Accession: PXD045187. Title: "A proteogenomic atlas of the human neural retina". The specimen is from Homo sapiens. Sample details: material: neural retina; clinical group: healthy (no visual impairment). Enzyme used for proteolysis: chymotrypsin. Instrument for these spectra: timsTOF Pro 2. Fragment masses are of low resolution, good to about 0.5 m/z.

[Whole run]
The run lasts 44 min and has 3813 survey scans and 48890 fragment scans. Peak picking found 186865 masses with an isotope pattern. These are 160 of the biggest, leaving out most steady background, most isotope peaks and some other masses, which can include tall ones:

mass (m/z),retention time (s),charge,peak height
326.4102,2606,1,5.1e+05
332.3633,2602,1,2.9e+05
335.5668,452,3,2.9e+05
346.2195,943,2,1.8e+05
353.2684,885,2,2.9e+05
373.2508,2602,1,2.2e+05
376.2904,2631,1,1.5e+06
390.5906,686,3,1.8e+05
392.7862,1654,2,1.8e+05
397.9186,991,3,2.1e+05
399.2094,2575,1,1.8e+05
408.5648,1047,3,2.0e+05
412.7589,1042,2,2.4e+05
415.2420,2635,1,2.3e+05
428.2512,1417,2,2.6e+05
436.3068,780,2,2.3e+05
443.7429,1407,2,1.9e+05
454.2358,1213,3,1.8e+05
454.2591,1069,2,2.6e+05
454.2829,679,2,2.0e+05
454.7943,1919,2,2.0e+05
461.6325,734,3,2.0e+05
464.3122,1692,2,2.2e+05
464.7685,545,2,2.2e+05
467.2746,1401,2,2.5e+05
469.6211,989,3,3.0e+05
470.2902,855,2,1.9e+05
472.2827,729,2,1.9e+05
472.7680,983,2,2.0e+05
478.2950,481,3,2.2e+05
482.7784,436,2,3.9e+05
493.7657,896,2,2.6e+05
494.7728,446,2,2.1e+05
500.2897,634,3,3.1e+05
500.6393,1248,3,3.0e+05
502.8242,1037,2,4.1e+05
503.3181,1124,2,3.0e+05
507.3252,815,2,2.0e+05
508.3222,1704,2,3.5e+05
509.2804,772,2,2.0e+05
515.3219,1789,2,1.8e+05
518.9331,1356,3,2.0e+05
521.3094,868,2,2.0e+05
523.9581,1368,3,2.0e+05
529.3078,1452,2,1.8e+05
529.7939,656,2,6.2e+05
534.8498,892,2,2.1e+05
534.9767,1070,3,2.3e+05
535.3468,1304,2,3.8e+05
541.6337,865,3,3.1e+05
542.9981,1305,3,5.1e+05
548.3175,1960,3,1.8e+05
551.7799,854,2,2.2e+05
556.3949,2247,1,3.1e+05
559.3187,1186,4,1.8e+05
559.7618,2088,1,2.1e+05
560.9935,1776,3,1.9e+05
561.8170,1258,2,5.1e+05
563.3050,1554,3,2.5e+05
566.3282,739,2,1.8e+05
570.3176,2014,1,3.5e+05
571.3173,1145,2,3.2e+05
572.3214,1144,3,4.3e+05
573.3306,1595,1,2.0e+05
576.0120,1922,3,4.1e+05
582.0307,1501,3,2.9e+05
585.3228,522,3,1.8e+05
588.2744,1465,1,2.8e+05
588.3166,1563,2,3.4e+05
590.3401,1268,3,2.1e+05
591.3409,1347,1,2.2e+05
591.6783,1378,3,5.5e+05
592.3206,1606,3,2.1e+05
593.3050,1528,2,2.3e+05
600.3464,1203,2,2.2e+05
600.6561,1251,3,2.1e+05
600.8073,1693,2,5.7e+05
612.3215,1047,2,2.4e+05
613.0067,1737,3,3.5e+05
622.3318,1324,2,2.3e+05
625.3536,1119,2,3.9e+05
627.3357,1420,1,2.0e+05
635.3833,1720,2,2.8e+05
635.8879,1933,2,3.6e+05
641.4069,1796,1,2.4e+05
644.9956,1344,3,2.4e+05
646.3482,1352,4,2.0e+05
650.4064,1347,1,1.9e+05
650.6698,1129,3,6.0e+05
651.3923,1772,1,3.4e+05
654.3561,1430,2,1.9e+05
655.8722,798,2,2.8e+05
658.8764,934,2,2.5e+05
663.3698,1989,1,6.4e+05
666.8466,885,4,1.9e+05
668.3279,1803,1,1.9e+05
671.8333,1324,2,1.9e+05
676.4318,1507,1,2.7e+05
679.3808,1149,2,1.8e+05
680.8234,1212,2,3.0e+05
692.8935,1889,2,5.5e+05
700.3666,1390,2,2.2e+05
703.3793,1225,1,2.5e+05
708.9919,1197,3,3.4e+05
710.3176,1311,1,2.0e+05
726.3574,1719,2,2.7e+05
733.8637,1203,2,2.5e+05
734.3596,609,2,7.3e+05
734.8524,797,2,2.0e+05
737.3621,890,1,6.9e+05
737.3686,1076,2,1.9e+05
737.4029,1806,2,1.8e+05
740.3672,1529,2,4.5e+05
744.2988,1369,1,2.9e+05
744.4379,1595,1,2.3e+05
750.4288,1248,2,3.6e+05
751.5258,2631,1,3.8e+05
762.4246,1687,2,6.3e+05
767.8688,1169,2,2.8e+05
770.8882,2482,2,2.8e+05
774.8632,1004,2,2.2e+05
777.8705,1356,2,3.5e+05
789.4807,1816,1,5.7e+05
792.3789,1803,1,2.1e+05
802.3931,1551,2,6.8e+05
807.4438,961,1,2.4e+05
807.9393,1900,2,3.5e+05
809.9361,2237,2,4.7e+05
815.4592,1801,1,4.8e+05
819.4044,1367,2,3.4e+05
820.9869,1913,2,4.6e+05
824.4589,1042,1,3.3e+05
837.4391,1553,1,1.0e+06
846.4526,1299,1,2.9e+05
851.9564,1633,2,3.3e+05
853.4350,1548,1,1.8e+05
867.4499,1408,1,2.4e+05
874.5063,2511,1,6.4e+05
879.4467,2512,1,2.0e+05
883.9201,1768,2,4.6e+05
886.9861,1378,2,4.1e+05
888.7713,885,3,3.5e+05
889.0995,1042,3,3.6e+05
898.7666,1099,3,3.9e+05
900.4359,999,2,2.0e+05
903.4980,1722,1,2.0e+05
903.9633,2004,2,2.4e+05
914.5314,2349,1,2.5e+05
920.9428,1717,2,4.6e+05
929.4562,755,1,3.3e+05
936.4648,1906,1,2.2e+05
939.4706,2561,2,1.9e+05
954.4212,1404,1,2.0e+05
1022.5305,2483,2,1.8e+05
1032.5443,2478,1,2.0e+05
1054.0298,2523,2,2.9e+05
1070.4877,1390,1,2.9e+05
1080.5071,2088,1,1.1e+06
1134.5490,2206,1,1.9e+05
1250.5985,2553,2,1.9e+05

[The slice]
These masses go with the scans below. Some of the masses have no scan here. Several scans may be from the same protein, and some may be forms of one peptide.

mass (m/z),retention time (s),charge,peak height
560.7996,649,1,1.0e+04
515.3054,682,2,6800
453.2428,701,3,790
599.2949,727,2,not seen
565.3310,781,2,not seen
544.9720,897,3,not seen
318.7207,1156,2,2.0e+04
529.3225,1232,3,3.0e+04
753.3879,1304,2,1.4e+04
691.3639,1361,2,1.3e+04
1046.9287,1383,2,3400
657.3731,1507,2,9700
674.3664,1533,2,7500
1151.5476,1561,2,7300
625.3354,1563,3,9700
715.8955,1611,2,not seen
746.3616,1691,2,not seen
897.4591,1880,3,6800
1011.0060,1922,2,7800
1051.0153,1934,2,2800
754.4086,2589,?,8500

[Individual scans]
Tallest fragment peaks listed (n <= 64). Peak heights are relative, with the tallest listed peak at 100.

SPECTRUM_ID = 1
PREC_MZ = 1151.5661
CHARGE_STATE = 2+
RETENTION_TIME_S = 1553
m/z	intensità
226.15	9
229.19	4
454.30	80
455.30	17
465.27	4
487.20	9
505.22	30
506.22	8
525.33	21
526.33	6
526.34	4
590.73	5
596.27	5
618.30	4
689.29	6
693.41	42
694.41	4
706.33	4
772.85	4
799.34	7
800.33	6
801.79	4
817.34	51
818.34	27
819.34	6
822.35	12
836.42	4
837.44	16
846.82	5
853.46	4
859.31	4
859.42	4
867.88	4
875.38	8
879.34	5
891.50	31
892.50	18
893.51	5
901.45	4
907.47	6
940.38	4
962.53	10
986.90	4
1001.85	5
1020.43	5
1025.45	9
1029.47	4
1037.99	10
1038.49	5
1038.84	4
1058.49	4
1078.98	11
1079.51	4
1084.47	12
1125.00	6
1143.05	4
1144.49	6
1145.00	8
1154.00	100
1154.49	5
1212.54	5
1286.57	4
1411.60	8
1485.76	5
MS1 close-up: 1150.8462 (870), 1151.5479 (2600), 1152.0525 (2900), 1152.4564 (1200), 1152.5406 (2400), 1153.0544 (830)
Interpretation: SGGSSEPSQPAVQQAPTPAAPQPL
Confidence: 99%
Other contenders: n/a
Protein: Coiled-coil-helix-coiled-coil-helix domain-containing protein 10, mitochondrial (CHCHD10, Q8WYQ3)
Fragment annotation: y(2) 229.19, y(4) 454.30, y(5) 525.33, y(6) 596.27, y(7) 693.41, y(9) 891.50, y(10) 962.53, y(15) 1485.76, b(6) 505.22, b(8) 689.29, b(9) 817.34, b(12) 1084.47, b(13) 1212.54, b(15) 1411.60, b(6)-18 487.20, b(9)-18 799.34, y(4) 13C 455.30, b(6) 13C 506.22, y(5) 13C 526.33, y(7) 13C 694.41, b(9) 13C 818.34, y(9) 13C 892.50

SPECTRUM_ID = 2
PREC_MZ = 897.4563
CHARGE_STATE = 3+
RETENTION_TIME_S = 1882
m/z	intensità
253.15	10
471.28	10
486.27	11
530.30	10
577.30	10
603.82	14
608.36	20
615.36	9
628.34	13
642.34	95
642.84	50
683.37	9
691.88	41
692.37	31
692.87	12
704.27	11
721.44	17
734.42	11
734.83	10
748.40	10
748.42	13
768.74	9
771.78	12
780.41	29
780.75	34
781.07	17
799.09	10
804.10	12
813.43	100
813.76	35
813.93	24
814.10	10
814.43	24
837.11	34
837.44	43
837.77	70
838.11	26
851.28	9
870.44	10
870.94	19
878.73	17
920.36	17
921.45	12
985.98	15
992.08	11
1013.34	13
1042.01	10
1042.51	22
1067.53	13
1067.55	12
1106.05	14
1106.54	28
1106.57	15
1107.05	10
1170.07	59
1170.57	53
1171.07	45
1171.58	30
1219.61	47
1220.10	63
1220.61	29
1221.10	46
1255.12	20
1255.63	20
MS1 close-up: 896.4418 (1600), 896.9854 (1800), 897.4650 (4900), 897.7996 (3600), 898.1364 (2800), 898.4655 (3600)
Interpretation: RVENQENVSNLVIEDTELKQVAY
Confidence: 99%
Other contenders: n/a
Protein: Adenylyl cyclase-associated protein 1 (CAP1, Q01518)
Fragment annotation: y(2) 253.15, y(5) 608.36, y(6) 721.44, b(10) 1170.57, b(11)(2+) 642.34, b(12)(2+) 691.88, b(13)(2+) 748.42, b(18)(2+) 1042.51, b(19)(2+) 1106.54, b(20)(2+) 1170.07, b(20)(3+) 780.75, b(21)(2+) 1220.10, b(21)(3+) 813.76, b(22)(2+) 1255.12, b(22)(3+) 837.44, b(14)-18(2+) 804.10, a(4) 471.28, y(12)(2+) or y(6)-17 704.27, b(7) or b(15)(2+) 870.44

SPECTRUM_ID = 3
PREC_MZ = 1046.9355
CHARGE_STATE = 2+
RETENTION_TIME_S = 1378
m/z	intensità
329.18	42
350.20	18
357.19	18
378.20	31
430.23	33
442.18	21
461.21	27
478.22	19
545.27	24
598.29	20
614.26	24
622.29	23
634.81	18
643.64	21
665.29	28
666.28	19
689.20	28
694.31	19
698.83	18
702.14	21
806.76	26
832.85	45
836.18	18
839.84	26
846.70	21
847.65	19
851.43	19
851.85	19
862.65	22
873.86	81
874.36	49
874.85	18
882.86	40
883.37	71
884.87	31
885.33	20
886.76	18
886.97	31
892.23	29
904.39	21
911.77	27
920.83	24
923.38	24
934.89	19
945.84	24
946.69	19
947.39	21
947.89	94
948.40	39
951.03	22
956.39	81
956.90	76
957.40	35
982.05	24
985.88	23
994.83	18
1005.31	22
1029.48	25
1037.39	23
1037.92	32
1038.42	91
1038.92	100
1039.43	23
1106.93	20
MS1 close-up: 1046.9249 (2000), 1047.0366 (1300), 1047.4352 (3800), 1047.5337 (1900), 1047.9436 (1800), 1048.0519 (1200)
Interpretation: TFEGETGKNPDEEDNTFY
Confidence: 90%
Other contenders: n/a
Protein: Latexin (LXN, Q9BS40)
Fragment annotation: y(2) 329.18, y(3) 430.23, b(3) 378.20, b(6) 665.29, b(16)(2+) 882.86, b(17)(2+) 956.39, b(9)-17 947.39, a(3) 350.20, a(7) 694.31, precursor-18(2+) 1037.92

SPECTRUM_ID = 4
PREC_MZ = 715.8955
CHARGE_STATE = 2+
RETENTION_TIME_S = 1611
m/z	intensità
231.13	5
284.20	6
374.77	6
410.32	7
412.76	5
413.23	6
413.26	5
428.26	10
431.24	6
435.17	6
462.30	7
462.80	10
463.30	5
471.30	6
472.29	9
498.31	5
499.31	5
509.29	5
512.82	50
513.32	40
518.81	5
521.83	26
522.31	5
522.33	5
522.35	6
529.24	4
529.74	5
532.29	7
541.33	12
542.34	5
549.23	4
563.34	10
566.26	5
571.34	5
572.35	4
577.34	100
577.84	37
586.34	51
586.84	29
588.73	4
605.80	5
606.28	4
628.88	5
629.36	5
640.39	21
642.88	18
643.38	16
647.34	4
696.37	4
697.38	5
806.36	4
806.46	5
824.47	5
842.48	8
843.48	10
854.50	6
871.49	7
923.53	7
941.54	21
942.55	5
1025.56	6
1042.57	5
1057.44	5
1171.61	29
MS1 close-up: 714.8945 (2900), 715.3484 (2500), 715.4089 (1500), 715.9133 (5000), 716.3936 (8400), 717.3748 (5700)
Interpretation: NGQKLVTTVTEIAG
Confidence: 98%
Other contenders: n/a
Protein: Adenylyl cyclase-associated protein 1 (CAP1, Q01518)
Fragment annotation: b(4) 428.26, b(5) 541.33, b(6) 640.39, b(8) 842.48, b(9) 941.54, b(10) 1042.57, b(10)(2+) 521.83, b(11) 1171.61, b(11)(2+) 586.34, b(12)(2+) 642.88, y(5)-18 472.29, y(6)-18 571.34, b(4)-18 410.32, b(8)-18 824.47, b(9)-18 923.53, b(10)-17 1025.56, b(10)-18(2+) 512.82, b(11)-18(2+) 577.34, a(5) 513.32, b(5) 13C 542.34, b(9) 13C 942.55

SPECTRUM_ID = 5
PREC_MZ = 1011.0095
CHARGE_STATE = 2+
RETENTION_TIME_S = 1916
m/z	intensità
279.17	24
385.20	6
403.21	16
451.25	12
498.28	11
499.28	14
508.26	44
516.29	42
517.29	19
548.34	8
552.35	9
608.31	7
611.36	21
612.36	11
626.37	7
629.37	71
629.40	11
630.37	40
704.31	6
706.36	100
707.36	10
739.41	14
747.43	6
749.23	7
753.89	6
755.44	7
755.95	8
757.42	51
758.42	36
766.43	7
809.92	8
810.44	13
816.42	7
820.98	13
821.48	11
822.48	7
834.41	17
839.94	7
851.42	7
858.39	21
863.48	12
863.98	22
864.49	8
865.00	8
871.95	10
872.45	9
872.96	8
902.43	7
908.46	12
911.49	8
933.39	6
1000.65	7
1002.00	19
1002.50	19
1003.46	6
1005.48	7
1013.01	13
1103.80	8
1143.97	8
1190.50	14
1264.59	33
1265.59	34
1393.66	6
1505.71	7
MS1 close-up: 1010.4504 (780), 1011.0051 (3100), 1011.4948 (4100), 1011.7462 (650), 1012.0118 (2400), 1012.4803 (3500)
Interpretation: SDSLLIQPTSAGSTDRLPY
Confidence: 90%
Other contenders: n/a
Protein: Isoform 4 of Microtubule-associated protein 2 (MAP2, P11137-4)
Fragment annotation: y(2) 279.17, y(4) 548.34, y(7) 851.42, y(8) 908.46, y(12) 1264.59, y(14) 1505.71, y(15)(2+) 809.92, b(4) 403.21, b(5) 516.29, b(6) 629.37, b(7) 757.42, b(17)(2+) 871.95, y(6)-17 747.43, y(7)-17 834.41, b(4)-18 385.20, b(5)-18 498.28, b(5)-17 499.28, b(6)-18 611.36, b(7)-18 739.41, precursor-18(2+) 1002.00, b(5) 13C 517.29, b(6)-18 13C 612.36

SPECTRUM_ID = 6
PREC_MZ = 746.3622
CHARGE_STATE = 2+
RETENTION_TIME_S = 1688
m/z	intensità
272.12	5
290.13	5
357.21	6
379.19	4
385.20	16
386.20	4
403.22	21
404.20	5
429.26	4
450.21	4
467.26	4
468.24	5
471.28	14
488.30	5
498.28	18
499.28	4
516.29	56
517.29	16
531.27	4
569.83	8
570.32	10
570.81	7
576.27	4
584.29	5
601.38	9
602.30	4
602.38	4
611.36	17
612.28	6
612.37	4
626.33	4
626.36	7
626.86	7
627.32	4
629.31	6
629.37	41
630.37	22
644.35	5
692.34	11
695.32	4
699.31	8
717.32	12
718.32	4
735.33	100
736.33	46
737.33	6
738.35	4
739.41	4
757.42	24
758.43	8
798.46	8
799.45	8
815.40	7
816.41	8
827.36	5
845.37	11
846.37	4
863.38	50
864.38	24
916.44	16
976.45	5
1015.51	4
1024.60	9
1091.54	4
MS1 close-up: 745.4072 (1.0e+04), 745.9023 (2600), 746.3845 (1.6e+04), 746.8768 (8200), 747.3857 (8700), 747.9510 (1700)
Compared with scan 5, the neutral mass is about 529.29 Da lighter. The peaks in common include scan 5's b(4), b(5), b(6) and b(7). Moved by the same mass: that scan's y(8) to 379.19 (y(4) here), y(12) to 735.33 (y(8) here), y(14) to 976.45 (y(10) here).
Interpretation: SDSLLIQPTSAGSTD
Confidence: 99%
Other contenders: n/a
Protein: Isoform 4 of Microtubule-associated protein 2 (MAP2, P11137-4)
Fragment annotation: y(4) 379.19, y(5) 450.21, y(8) 735.33, y(9) 863.38, y(10) 976.45, b(3) 290.13, b(4) 403.22, b(5) 516.29, b(6) 629.37, b(7) 757.42, y(8)-18 717.32, y(9)-18 845.37, b(3)-18 272.12, b(4)-18 385.20, b(5)-18 498.28, b(6)-18 611.36, b(10)-18 1024.60, a(5) 488.30, a(6) 601.38, b(4) 13C 404.20, b(5) 13C 517.29, b(6)-18 13C 612.28, b(6) 13C 630.37, y(8)-18 13C 718.32, y(8) 13C 736.33, b(7) 13C 758.43, y(9) 13C 864.38

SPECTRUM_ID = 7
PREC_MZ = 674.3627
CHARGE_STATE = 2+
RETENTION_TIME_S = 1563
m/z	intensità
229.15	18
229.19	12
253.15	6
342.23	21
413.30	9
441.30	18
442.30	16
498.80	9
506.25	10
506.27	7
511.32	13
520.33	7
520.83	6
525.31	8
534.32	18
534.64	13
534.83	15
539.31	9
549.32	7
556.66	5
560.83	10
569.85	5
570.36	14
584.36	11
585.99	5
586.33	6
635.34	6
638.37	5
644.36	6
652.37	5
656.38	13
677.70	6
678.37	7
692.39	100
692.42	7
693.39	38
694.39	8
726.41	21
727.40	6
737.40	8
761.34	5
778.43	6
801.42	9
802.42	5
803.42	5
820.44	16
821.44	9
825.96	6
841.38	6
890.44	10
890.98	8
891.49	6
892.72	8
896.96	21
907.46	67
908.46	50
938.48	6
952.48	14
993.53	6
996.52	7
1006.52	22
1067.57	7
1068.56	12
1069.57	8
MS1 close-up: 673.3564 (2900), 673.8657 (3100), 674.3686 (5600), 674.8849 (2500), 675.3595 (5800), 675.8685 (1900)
Interpretation: LDLVSQPSRAVY
Confidence: 99%
Other contenders: n/a
Protein: Glutathione S-transferase theta-2B (GSTT2B, P0CG30) (or a close relative)
Fragment annotation: y(6) 692.39, y(7) 820.44, y(8) 907.46, y(9) 1006.52, b(2) 229.15, b(3) 342.23, b(4) 441.30, b(6) 656.38, b(9) 996.52, b(9)(2+) 498.80, b(10) 1067.57, b(10)(2+) 534.32, y(8)-17 890.44, b(5)-17 511.32, b(6)-18 638.37, a(4) 413.30, y(7) 13C 821.44, y(8) 13C 908.46

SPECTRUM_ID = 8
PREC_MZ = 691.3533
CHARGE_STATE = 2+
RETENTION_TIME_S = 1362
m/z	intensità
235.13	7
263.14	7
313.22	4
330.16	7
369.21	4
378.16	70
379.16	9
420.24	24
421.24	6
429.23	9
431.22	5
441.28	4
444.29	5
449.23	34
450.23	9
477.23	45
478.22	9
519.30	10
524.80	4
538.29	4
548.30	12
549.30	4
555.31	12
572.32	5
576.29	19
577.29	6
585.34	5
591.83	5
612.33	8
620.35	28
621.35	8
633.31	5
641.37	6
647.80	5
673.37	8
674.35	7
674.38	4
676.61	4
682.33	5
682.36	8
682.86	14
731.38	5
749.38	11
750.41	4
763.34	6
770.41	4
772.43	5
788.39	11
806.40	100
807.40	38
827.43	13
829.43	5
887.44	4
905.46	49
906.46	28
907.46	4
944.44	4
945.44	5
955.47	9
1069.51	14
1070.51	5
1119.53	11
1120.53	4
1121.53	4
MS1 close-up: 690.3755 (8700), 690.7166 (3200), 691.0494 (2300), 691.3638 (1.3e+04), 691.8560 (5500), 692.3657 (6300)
Interpretation: AQINQGESITHAL
Confidence: 90%
Other contenders: n/a
Protein: Adenylyl cyclase-associated protein 1 (CAP1, Q01518)
Fragment annotation: y(4) 441.28, y(6) 641.37, y(7) 770.41, y(8) 827.43, y(9) 955.47, y(10) 1069.51, y(11)(2+) 591.83, b(3) 313.22, b(5) 555.31, b(6) 612.33, b(5)-17 538.29, precursor-18(2+) 682.36, y(10) 13C 1070.51

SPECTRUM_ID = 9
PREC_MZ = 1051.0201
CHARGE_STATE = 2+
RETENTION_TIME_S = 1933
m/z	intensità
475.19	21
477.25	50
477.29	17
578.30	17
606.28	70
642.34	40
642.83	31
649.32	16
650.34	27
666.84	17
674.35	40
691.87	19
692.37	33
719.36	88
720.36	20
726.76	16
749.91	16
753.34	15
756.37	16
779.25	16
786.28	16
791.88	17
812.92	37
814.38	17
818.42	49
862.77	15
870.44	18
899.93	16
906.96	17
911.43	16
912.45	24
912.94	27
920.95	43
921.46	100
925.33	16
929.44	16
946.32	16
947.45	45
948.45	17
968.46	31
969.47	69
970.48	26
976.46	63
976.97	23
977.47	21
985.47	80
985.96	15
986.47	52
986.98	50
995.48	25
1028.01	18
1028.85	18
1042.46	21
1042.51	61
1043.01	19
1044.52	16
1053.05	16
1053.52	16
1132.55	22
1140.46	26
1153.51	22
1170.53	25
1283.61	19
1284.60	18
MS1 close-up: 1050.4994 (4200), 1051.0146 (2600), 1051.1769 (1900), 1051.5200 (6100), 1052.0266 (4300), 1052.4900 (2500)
Interpretation: RVENQENVSNLVIEDTEL
Confidence: 99%
Other contenders: n/a
Protein: Adenylyl cyclase-associated protein 1 (CAP1, Q01518)
Fragment annotation: y(4) 477.25, y(5) 606.28, y(6) 719.36, y(7) 818.42, y(10) 1132.55, b(6) 756.37, b(7) 870.44, b(8) 969.47, b(10) 1170.53, b(11) 1283.61, b(11)(2+) 642.34, b(14)(2+) 812.92, b(16)(2+) 920.95, b(17)(2+) 985.47, b(10)-17 1153.51, precursor-18(2+) 1042.51, y(6) 13C 720.36, b(8) 13C 970.48, b(11) 13C 1284.60

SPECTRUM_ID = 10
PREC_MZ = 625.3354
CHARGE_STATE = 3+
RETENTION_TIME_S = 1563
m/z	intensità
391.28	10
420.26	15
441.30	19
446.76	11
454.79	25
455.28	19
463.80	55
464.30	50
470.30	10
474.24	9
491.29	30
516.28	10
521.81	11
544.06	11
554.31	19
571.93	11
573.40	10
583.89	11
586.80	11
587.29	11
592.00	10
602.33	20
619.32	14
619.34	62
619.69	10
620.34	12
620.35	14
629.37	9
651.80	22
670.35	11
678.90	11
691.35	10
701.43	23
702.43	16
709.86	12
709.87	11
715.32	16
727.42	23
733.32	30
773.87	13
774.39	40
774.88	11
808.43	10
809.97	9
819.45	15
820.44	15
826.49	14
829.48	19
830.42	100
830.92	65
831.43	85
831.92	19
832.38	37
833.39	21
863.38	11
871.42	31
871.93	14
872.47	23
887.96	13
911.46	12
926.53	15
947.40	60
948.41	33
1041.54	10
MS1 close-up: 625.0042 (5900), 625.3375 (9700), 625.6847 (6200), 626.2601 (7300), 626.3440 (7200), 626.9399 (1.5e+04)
Interpretation: ILTESSAILIYLSC(+57.02)KY
Confidence: 75%
Other contenders: HAAPEITLDPLEIVGGEI (confidence 5%)
The fragments do not clearly separate these candidates.
Protein: Glutathione S-transferase theta-2B (GSTT2B, P0CG30) (or a close relative), if the peptide is right
Fragment annotation, assuming the first: y(3) 470.30, y(5) 670.35, y(9)(2+) 586.80, b(10) 1041.54, y(13)(2+) or b(14)-18(2+) 773.87, precursor-18(3+) 619.34

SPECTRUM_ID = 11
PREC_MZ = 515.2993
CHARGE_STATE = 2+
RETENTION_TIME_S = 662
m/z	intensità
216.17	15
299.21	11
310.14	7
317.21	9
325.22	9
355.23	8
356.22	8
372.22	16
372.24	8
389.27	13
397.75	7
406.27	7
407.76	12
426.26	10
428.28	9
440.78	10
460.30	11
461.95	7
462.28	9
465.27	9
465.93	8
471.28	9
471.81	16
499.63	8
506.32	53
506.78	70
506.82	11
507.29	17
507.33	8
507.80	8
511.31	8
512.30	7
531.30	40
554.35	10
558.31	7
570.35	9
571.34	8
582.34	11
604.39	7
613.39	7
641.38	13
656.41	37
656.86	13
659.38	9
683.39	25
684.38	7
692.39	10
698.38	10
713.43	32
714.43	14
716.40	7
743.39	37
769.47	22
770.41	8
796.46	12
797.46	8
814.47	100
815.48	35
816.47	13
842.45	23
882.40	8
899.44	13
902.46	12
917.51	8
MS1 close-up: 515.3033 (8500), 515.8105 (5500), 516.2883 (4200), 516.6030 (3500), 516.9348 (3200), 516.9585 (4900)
Interpretation: SKTGPVAKEL
Confidence: 99%
Other contenders: n/a
Protein: Adenylyl cyclase-associated protein 1 (CAP1, Q01518)
Fragment annotation: y(3) 389.27, y(4) 460.30, y(6) 656.41, y(7) 713.43, y(8) 814.47, y(8)(2+) 407.76, y(9)(2+) 471.81, b(2) 216.17, b(3) 317.21, b(5) 471.28, b(6) 570.35, b(7) 641.38, b(8) 769.47, y(3)-17 372.22, y(8)-18 796.46, b(3)-18 299.21, a(7) 613.39, precursor-18(2+) 506.78, y(7) 13C 714.43, b(8) 13C 770.41, y(8) 13C 815.48

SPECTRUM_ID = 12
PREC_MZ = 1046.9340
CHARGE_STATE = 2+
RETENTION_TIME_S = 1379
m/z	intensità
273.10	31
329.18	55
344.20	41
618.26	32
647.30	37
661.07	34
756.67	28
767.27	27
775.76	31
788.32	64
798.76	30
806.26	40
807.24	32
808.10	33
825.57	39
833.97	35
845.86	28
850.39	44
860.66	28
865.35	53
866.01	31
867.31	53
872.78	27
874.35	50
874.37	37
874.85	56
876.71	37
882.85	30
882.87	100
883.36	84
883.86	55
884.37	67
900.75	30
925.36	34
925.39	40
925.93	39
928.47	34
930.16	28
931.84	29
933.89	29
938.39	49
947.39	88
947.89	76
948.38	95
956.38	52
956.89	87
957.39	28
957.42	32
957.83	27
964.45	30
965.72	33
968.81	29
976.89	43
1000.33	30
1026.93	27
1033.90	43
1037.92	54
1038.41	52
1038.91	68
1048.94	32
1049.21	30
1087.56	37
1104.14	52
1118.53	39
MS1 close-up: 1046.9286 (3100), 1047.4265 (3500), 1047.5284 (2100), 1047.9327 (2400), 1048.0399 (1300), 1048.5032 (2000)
Interpretation: TFEGETGKNPDEEDNTFY
Confidence: 90%
Other contenders: n/a
Protein: Latexin (LXN, Q9BS40)
Fragment annotation: y(2) 329.18, y(6) 788.32, b(8) 850.39, b(9) 964.45, b(16)(2+) 882.85, b(6)-18 647.30, precursor-18(2+) 1037.92

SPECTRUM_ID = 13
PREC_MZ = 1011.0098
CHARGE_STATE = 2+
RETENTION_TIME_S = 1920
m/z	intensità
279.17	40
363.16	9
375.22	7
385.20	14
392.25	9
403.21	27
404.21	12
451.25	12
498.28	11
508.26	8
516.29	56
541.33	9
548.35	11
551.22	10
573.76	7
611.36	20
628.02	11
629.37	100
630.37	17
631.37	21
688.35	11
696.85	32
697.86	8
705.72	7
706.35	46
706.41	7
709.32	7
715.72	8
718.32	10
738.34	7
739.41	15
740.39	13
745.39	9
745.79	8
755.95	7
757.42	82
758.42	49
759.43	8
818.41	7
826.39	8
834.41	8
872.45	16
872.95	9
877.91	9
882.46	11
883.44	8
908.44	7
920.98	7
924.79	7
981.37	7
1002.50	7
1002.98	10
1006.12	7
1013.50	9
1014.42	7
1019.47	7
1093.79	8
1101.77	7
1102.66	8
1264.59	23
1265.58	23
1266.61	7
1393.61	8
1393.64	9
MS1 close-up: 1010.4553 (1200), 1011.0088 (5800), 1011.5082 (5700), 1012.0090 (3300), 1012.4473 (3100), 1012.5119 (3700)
The same precursor as scan 5 and at about the same time. The peaks in common include that scan's b(4), b(5), b(6), b(7), y(2), y(4), y(8) and y(12).
Interpretation: SDSLLIQPTSAGSTDRLPY
Confidence: 90%
Other contenders: n/a
Protein: Isoform 4 of Microtubule-associated protein 2 (MAP2, P11137-4)
Fragment annotation: y(2) 279.17, y(3) 392.25, y(4) 548.35, y(8) 908.44, y(12) 1264.59, y(13)(2+) 696.85, b(4) 403.21, b(5) 516.29, b(6) 629.37, b(7) 757.42, y(7)-17 834.41, b(4)-18 385.20, b(5)-18 498.28, b(6)-18 611.36, b(7)-18 739.41, a(8) 826.39, precursor-17(2+) 1002.98, b(6) 13C 630.37, b(7) 13C 758.42, y(12) 13C 1265.58

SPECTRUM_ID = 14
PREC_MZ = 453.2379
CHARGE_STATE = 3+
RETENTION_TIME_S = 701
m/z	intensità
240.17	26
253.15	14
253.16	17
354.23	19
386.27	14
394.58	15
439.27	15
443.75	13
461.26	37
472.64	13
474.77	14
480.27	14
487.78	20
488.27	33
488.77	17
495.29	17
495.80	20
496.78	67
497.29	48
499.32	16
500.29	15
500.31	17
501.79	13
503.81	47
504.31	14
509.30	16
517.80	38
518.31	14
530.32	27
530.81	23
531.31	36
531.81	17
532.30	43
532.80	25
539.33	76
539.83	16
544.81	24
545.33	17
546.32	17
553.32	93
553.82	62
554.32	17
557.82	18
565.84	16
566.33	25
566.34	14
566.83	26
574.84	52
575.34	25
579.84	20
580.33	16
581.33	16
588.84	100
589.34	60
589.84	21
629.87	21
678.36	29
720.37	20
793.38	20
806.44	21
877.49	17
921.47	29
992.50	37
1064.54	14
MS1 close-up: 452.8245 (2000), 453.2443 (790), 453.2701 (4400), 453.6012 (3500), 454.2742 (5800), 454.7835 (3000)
Interpretation: KEKYEKDIAAY
Confidence: 90%
Other contenders: n/a
Protein: High mobility group protein B1 (HMGB1, P09429) (or a close relative)
Fragment annotation: y(2) 253.16, b(3) 386.27, b(5) 678.36, b(6) 806.44, b(7) 921.47, b(7)(2+) 461.26, b(8)(2+) 517.80, b(9)(2+) 553.32, b(10)(2+) 588.84, b(2)-18 240.17, b(4)-18 531.31, b(4)-17 532.30

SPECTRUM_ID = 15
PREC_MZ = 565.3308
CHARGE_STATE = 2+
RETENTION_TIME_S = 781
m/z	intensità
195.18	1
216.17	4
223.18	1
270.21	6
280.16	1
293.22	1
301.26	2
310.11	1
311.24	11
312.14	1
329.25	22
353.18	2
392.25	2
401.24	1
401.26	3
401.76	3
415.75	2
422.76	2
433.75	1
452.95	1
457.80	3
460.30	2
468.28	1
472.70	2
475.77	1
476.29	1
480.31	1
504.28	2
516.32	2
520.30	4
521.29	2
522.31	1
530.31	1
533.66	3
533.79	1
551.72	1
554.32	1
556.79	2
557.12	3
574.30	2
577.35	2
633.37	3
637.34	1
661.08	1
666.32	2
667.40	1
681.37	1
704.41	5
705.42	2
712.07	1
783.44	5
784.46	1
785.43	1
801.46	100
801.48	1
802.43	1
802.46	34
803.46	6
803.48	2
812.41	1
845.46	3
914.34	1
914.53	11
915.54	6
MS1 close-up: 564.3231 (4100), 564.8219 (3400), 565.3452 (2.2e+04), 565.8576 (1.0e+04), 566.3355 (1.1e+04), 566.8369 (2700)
Interpretation: SKIPALQGSTK
Confidence: 98%
Other contenders: n/a
Protein: Isoform 4 of Microtubule-associated protein 2 (MAP2, P11137-4)
Fragment annotation: y(5) 520.30, y(6) 633.37, y(7) 704.41, y(8) 801.46, y(8)(2+) 401.26, y(9) 914.53, y(9)(2+) 457.80, b(2) 216.17, b(3) 329.25, y(8)-18 783.44, b(3)-18 311.24, y(7) 13C 705.42, y(9) 13C 915.54

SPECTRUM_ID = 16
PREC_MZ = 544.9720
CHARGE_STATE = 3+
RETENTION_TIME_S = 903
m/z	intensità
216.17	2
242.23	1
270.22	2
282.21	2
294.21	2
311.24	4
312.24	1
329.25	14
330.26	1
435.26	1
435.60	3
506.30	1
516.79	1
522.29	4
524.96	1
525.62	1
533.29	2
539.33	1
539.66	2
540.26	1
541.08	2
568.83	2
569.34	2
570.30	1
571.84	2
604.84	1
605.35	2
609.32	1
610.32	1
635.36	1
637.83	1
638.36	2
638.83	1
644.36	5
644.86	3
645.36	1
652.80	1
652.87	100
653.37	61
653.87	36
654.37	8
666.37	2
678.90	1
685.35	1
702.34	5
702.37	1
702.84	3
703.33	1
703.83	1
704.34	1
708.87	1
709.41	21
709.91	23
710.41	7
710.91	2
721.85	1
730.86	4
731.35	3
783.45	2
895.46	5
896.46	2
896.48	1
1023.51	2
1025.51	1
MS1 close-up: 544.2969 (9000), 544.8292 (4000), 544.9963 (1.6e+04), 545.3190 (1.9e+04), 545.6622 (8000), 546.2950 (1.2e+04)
Compared with scan 15, this peptide measures about 503.25 Da heavier. The peaks in common include that scan's b(3). Moved by the same mass, divided by the ion's charge: that scan's y(5) to 1023.51 (y(9) here), y(8)(2+) to 652.87 (y(12)(2+) here), y(9)(2+) to 709.41 (y(13)(2+) here).
Interpretation: SKIPALQGSTKSPRY
Confidence: 99%
Other contenders: n/a
Protein: Isoform 4 of Microtubule-associated protein 2 (MAP2, P11137-4)
Fragment annotation: y(4) 522.29, y(8) 895.46, y(9) 1023.51, y(10)(2+) 568.83, y(12)(2+) 652.87, y(12)(3+) 435.60, y(13)(2+) 709.41, b(3) 329.25, b(3)-18 311.24, y(8) 13C 896.46

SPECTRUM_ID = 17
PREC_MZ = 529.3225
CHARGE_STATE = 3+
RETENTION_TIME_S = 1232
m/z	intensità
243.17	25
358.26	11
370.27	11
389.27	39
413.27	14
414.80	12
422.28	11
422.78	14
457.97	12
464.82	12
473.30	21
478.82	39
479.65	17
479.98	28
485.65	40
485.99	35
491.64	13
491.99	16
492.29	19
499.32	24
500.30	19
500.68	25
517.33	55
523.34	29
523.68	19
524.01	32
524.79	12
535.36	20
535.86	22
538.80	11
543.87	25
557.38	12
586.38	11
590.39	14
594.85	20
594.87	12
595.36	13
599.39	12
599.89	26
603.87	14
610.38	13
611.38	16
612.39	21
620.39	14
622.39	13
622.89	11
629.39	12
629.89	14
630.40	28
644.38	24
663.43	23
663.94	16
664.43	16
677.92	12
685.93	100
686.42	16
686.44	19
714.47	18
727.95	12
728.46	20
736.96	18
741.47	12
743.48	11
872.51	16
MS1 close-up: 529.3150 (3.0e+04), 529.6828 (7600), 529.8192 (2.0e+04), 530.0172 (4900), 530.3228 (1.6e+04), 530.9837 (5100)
Interpretation: SKKELKELIQKEL
Confidence: 99%
Other contenders: n/a
Protein: Protein S100-A6 (S100A6, P06703)
Fragment annotation: y(3) 389.27, y(4) 517.33, y(5) 630.40, y(6) 743.48, y(7) 872.51, y(9)(2+) 557.38, y(11)(2+) 685.93, b(4) 473.30, b(5) 586.38, b(6) 714.47, b(7)(2+) 422.28, b(8)(2+) 478.82, b(9)(2+) 535.36, b(10)(2+) 599.39, b(11)(2+) 663.43, b(12)(2+) 727.95, b(12)(3+) 485.65

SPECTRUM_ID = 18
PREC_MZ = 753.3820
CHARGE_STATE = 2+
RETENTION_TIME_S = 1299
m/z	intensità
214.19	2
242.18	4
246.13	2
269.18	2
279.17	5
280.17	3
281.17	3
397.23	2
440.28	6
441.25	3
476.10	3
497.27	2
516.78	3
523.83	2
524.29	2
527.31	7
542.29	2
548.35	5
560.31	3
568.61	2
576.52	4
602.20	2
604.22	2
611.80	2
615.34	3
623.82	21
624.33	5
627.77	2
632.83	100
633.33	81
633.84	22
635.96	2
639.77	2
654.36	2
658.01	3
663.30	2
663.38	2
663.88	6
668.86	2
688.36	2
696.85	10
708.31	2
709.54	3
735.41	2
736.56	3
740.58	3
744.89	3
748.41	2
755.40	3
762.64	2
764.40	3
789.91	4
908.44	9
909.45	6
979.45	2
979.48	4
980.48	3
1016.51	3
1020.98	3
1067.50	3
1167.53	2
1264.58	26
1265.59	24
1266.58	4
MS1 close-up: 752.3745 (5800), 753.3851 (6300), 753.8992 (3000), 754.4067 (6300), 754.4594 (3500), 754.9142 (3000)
Relative to scan 5, this peptide measures about 515.26 Da lighter. The peaks in common include that scan's y(2), y(4), y(8) and y(12). Shifted by that mass: scan 5's b(7) to 242.18 (b(2) here).
Interpretation: IQPTSAGSTDRLPY
Confidence: 99%
Other contenders: n/a
Protein: Isoform 4 of Microtubule-associated protein 2 (MAP2, P11137-4)
Fragment annotation: y(2) 279.17, y(4) 548.35, y(5) 663.38, y(6) 764.40, y(8) 908.44, y(9) 979.48, y(11) 1167.53, y(12) 1264.58, y(12)(2+) 632.83, y(13)(2+) 696.85, b(2) 242.18, b(4) 440.28, b(5) 527.31, y(12)-18(2+) 623.82, a(2) 214.19, y(8) 13C 909.45, y(9) 13C 980.48, y(12) 13C 1265.59

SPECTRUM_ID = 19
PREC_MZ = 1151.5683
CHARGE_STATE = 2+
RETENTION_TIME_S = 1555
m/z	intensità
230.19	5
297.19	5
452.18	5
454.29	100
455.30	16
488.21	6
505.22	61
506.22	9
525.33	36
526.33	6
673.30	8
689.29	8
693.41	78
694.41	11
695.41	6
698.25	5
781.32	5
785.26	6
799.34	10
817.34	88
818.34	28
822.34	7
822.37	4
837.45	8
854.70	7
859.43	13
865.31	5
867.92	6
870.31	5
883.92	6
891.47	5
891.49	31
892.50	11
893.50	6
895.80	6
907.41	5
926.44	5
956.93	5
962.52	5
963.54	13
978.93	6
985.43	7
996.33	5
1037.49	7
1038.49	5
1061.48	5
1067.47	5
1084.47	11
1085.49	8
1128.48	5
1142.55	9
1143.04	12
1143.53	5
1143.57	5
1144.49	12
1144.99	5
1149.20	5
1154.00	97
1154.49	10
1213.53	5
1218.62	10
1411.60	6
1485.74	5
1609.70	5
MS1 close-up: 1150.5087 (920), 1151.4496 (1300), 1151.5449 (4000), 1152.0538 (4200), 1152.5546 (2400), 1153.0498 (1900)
The same precursor as scan 1 and at about the same time. Shared peaks include scan 1's b(12), b(15), y(4), y(5), y(7), y(9), y(10) and y(15).
Interpretation: SGGSSEPSQPAVQQAPTPAAPQPL
Confidence: 90%
Other contenders: n/a
Protein: Coiled-coil-helix-coiled-coil-helix domain-containing protein 10, mitochondrial (CHCHD10, Q8WYQ3)
Fragment annotation: y(4) 454.29, y(5) 525.33, y(7) 693.41, y(9) 891.49, y(10) 962.52, y(12) 1218.62, y(15) 1485.74, b(6) 505.22, b(8) 689.29, b(9) 817.34, b(11) 985.43, b(12) 1084.47, b(15) 1411.60, b(17) 1609.70, b(6)-17 488.21, b(9)-18 799.34, b(12)-17 1067.47, precursor-18(2+) 1142.55, y(4) 13C 455.30, b(6) 13C 506.22, y(5) 13C 526.33, y(7) 13C 694.41, b(9) 13C 818.34, y(9) 13C 892.50, b(12) 13C 1085.49

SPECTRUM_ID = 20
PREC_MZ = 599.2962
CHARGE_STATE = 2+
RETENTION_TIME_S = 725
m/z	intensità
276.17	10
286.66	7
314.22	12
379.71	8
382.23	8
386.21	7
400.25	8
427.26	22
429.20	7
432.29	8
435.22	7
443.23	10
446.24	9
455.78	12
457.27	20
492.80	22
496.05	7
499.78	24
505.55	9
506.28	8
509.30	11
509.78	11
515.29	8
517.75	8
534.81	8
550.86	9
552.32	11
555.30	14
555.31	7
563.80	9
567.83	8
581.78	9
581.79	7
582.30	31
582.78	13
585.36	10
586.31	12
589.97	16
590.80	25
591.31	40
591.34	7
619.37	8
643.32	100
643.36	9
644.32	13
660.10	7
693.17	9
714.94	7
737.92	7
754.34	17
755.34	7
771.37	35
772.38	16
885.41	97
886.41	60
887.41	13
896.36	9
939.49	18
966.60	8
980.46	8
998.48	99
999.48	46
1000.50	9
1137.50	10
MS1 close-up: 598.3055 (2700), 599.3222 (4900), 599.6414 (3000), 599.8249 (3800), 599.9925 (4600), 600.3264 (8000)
Relative to scan 8, this peptide measures about 184.11 Da lighter. Shared peaks include scan 8's b(5). Shifted by that mass: that scan's y(6) to 457.27 (y(4) here), y(7) to 586.31 (y(5) here), y(8) to 643.32 (y(6) here), y(9) to 771.37 (y(7) here), y(10) to 885.41 (y(8) here).
Interpretation: AQINQGESITH
Confidence: 99%
Other contenders: n/a
Protein: Adenylyl cyclase-associated protein 1 (CAP1, Q01518)
Fragment annotation: y(4) 457.27, y(5) 586.31, y(6) 643.32, y(7) 771.37, y(7)(2+) 386.21, y(8) 885.41, y(8)(2+) 443.23, y(9) 998.48, y(9)(2+) 499.78, y(10)(2+) 563.80, b(4) 427.26, b(5) 555.30, y(7)-17 754.34, y(9)-18 980.46, y(7)-17 13C 755.34, y(7) 13C 772.38, y(8) 13C 886.41, y(9) 13C 999.48

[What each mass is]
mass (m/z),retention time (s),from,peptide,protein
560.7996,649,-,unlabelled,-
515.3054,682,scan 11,SKTGPVAKEL,CAP1
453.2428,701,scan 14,KEKYEKDIAAY,HMGB1 (or a close relative)
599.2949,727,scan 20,AQINQGESITH,CAP1
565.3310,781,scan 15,SKIPALQGSTK,MAP2
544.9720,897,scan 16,SKIPALQGSTKSPRY,MAP2
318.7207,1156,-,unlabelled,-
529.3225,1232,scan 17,SKKELKELIQKEL,S100A6
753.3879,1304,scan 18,IQPTSAGSTDRLPY,MAP2
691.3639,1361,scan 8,AQINQGESITHAL,CAP1
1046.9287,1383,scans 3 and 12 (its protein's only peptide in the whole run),TFEGETGKNPDEEDNTFY,LXN (rests on one peptide)
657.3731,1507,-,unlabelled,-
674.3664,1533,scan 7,LDLVSQPSRAVY,GSTT2B (or a close relative)
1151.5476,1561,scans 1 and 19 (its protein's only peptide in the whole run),SGGSSEPSQPAVQQAPTPAAPQPL,CHCHD10 (rests on one peptide)
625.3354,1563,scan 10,ILTESSAILIYLSC(+57.02)KY (uncertain),"GSTT2B (or a close relative), if the peptide is right"
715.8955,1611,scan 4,NGQKLVTTVTEIAG,CAP1
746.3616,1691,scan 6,SDSLLIQPTSAGSTD,MAP2
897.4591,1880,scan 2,RVENQENVSNLVIEDTELKQVAY,CAP1
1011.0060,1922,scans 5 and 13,SDSLLIQPTSAGSTDRLPY,MAP2
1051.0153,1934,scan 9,RVENQENVSNLVIEDTEL,CAP1
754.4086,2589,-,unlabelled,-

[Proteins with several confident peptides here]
- Scans 2, 4, 8, 9, 11 and 20: 6 peptides of Adenylyl cyclase-associated protein 1 (CAP1, Q01518). These scans cover residues 208-217, 259-271, 330-352 and 462-475 of its 475 residues.
- Scans 5, 6, 13, 15, 16 and 18: 5 peptides of Isoform 4 of Microtubule-associated protein 2 (MAP2, P11137-4). These scans cover residues 177-191 and 205-223 of its 559 residues.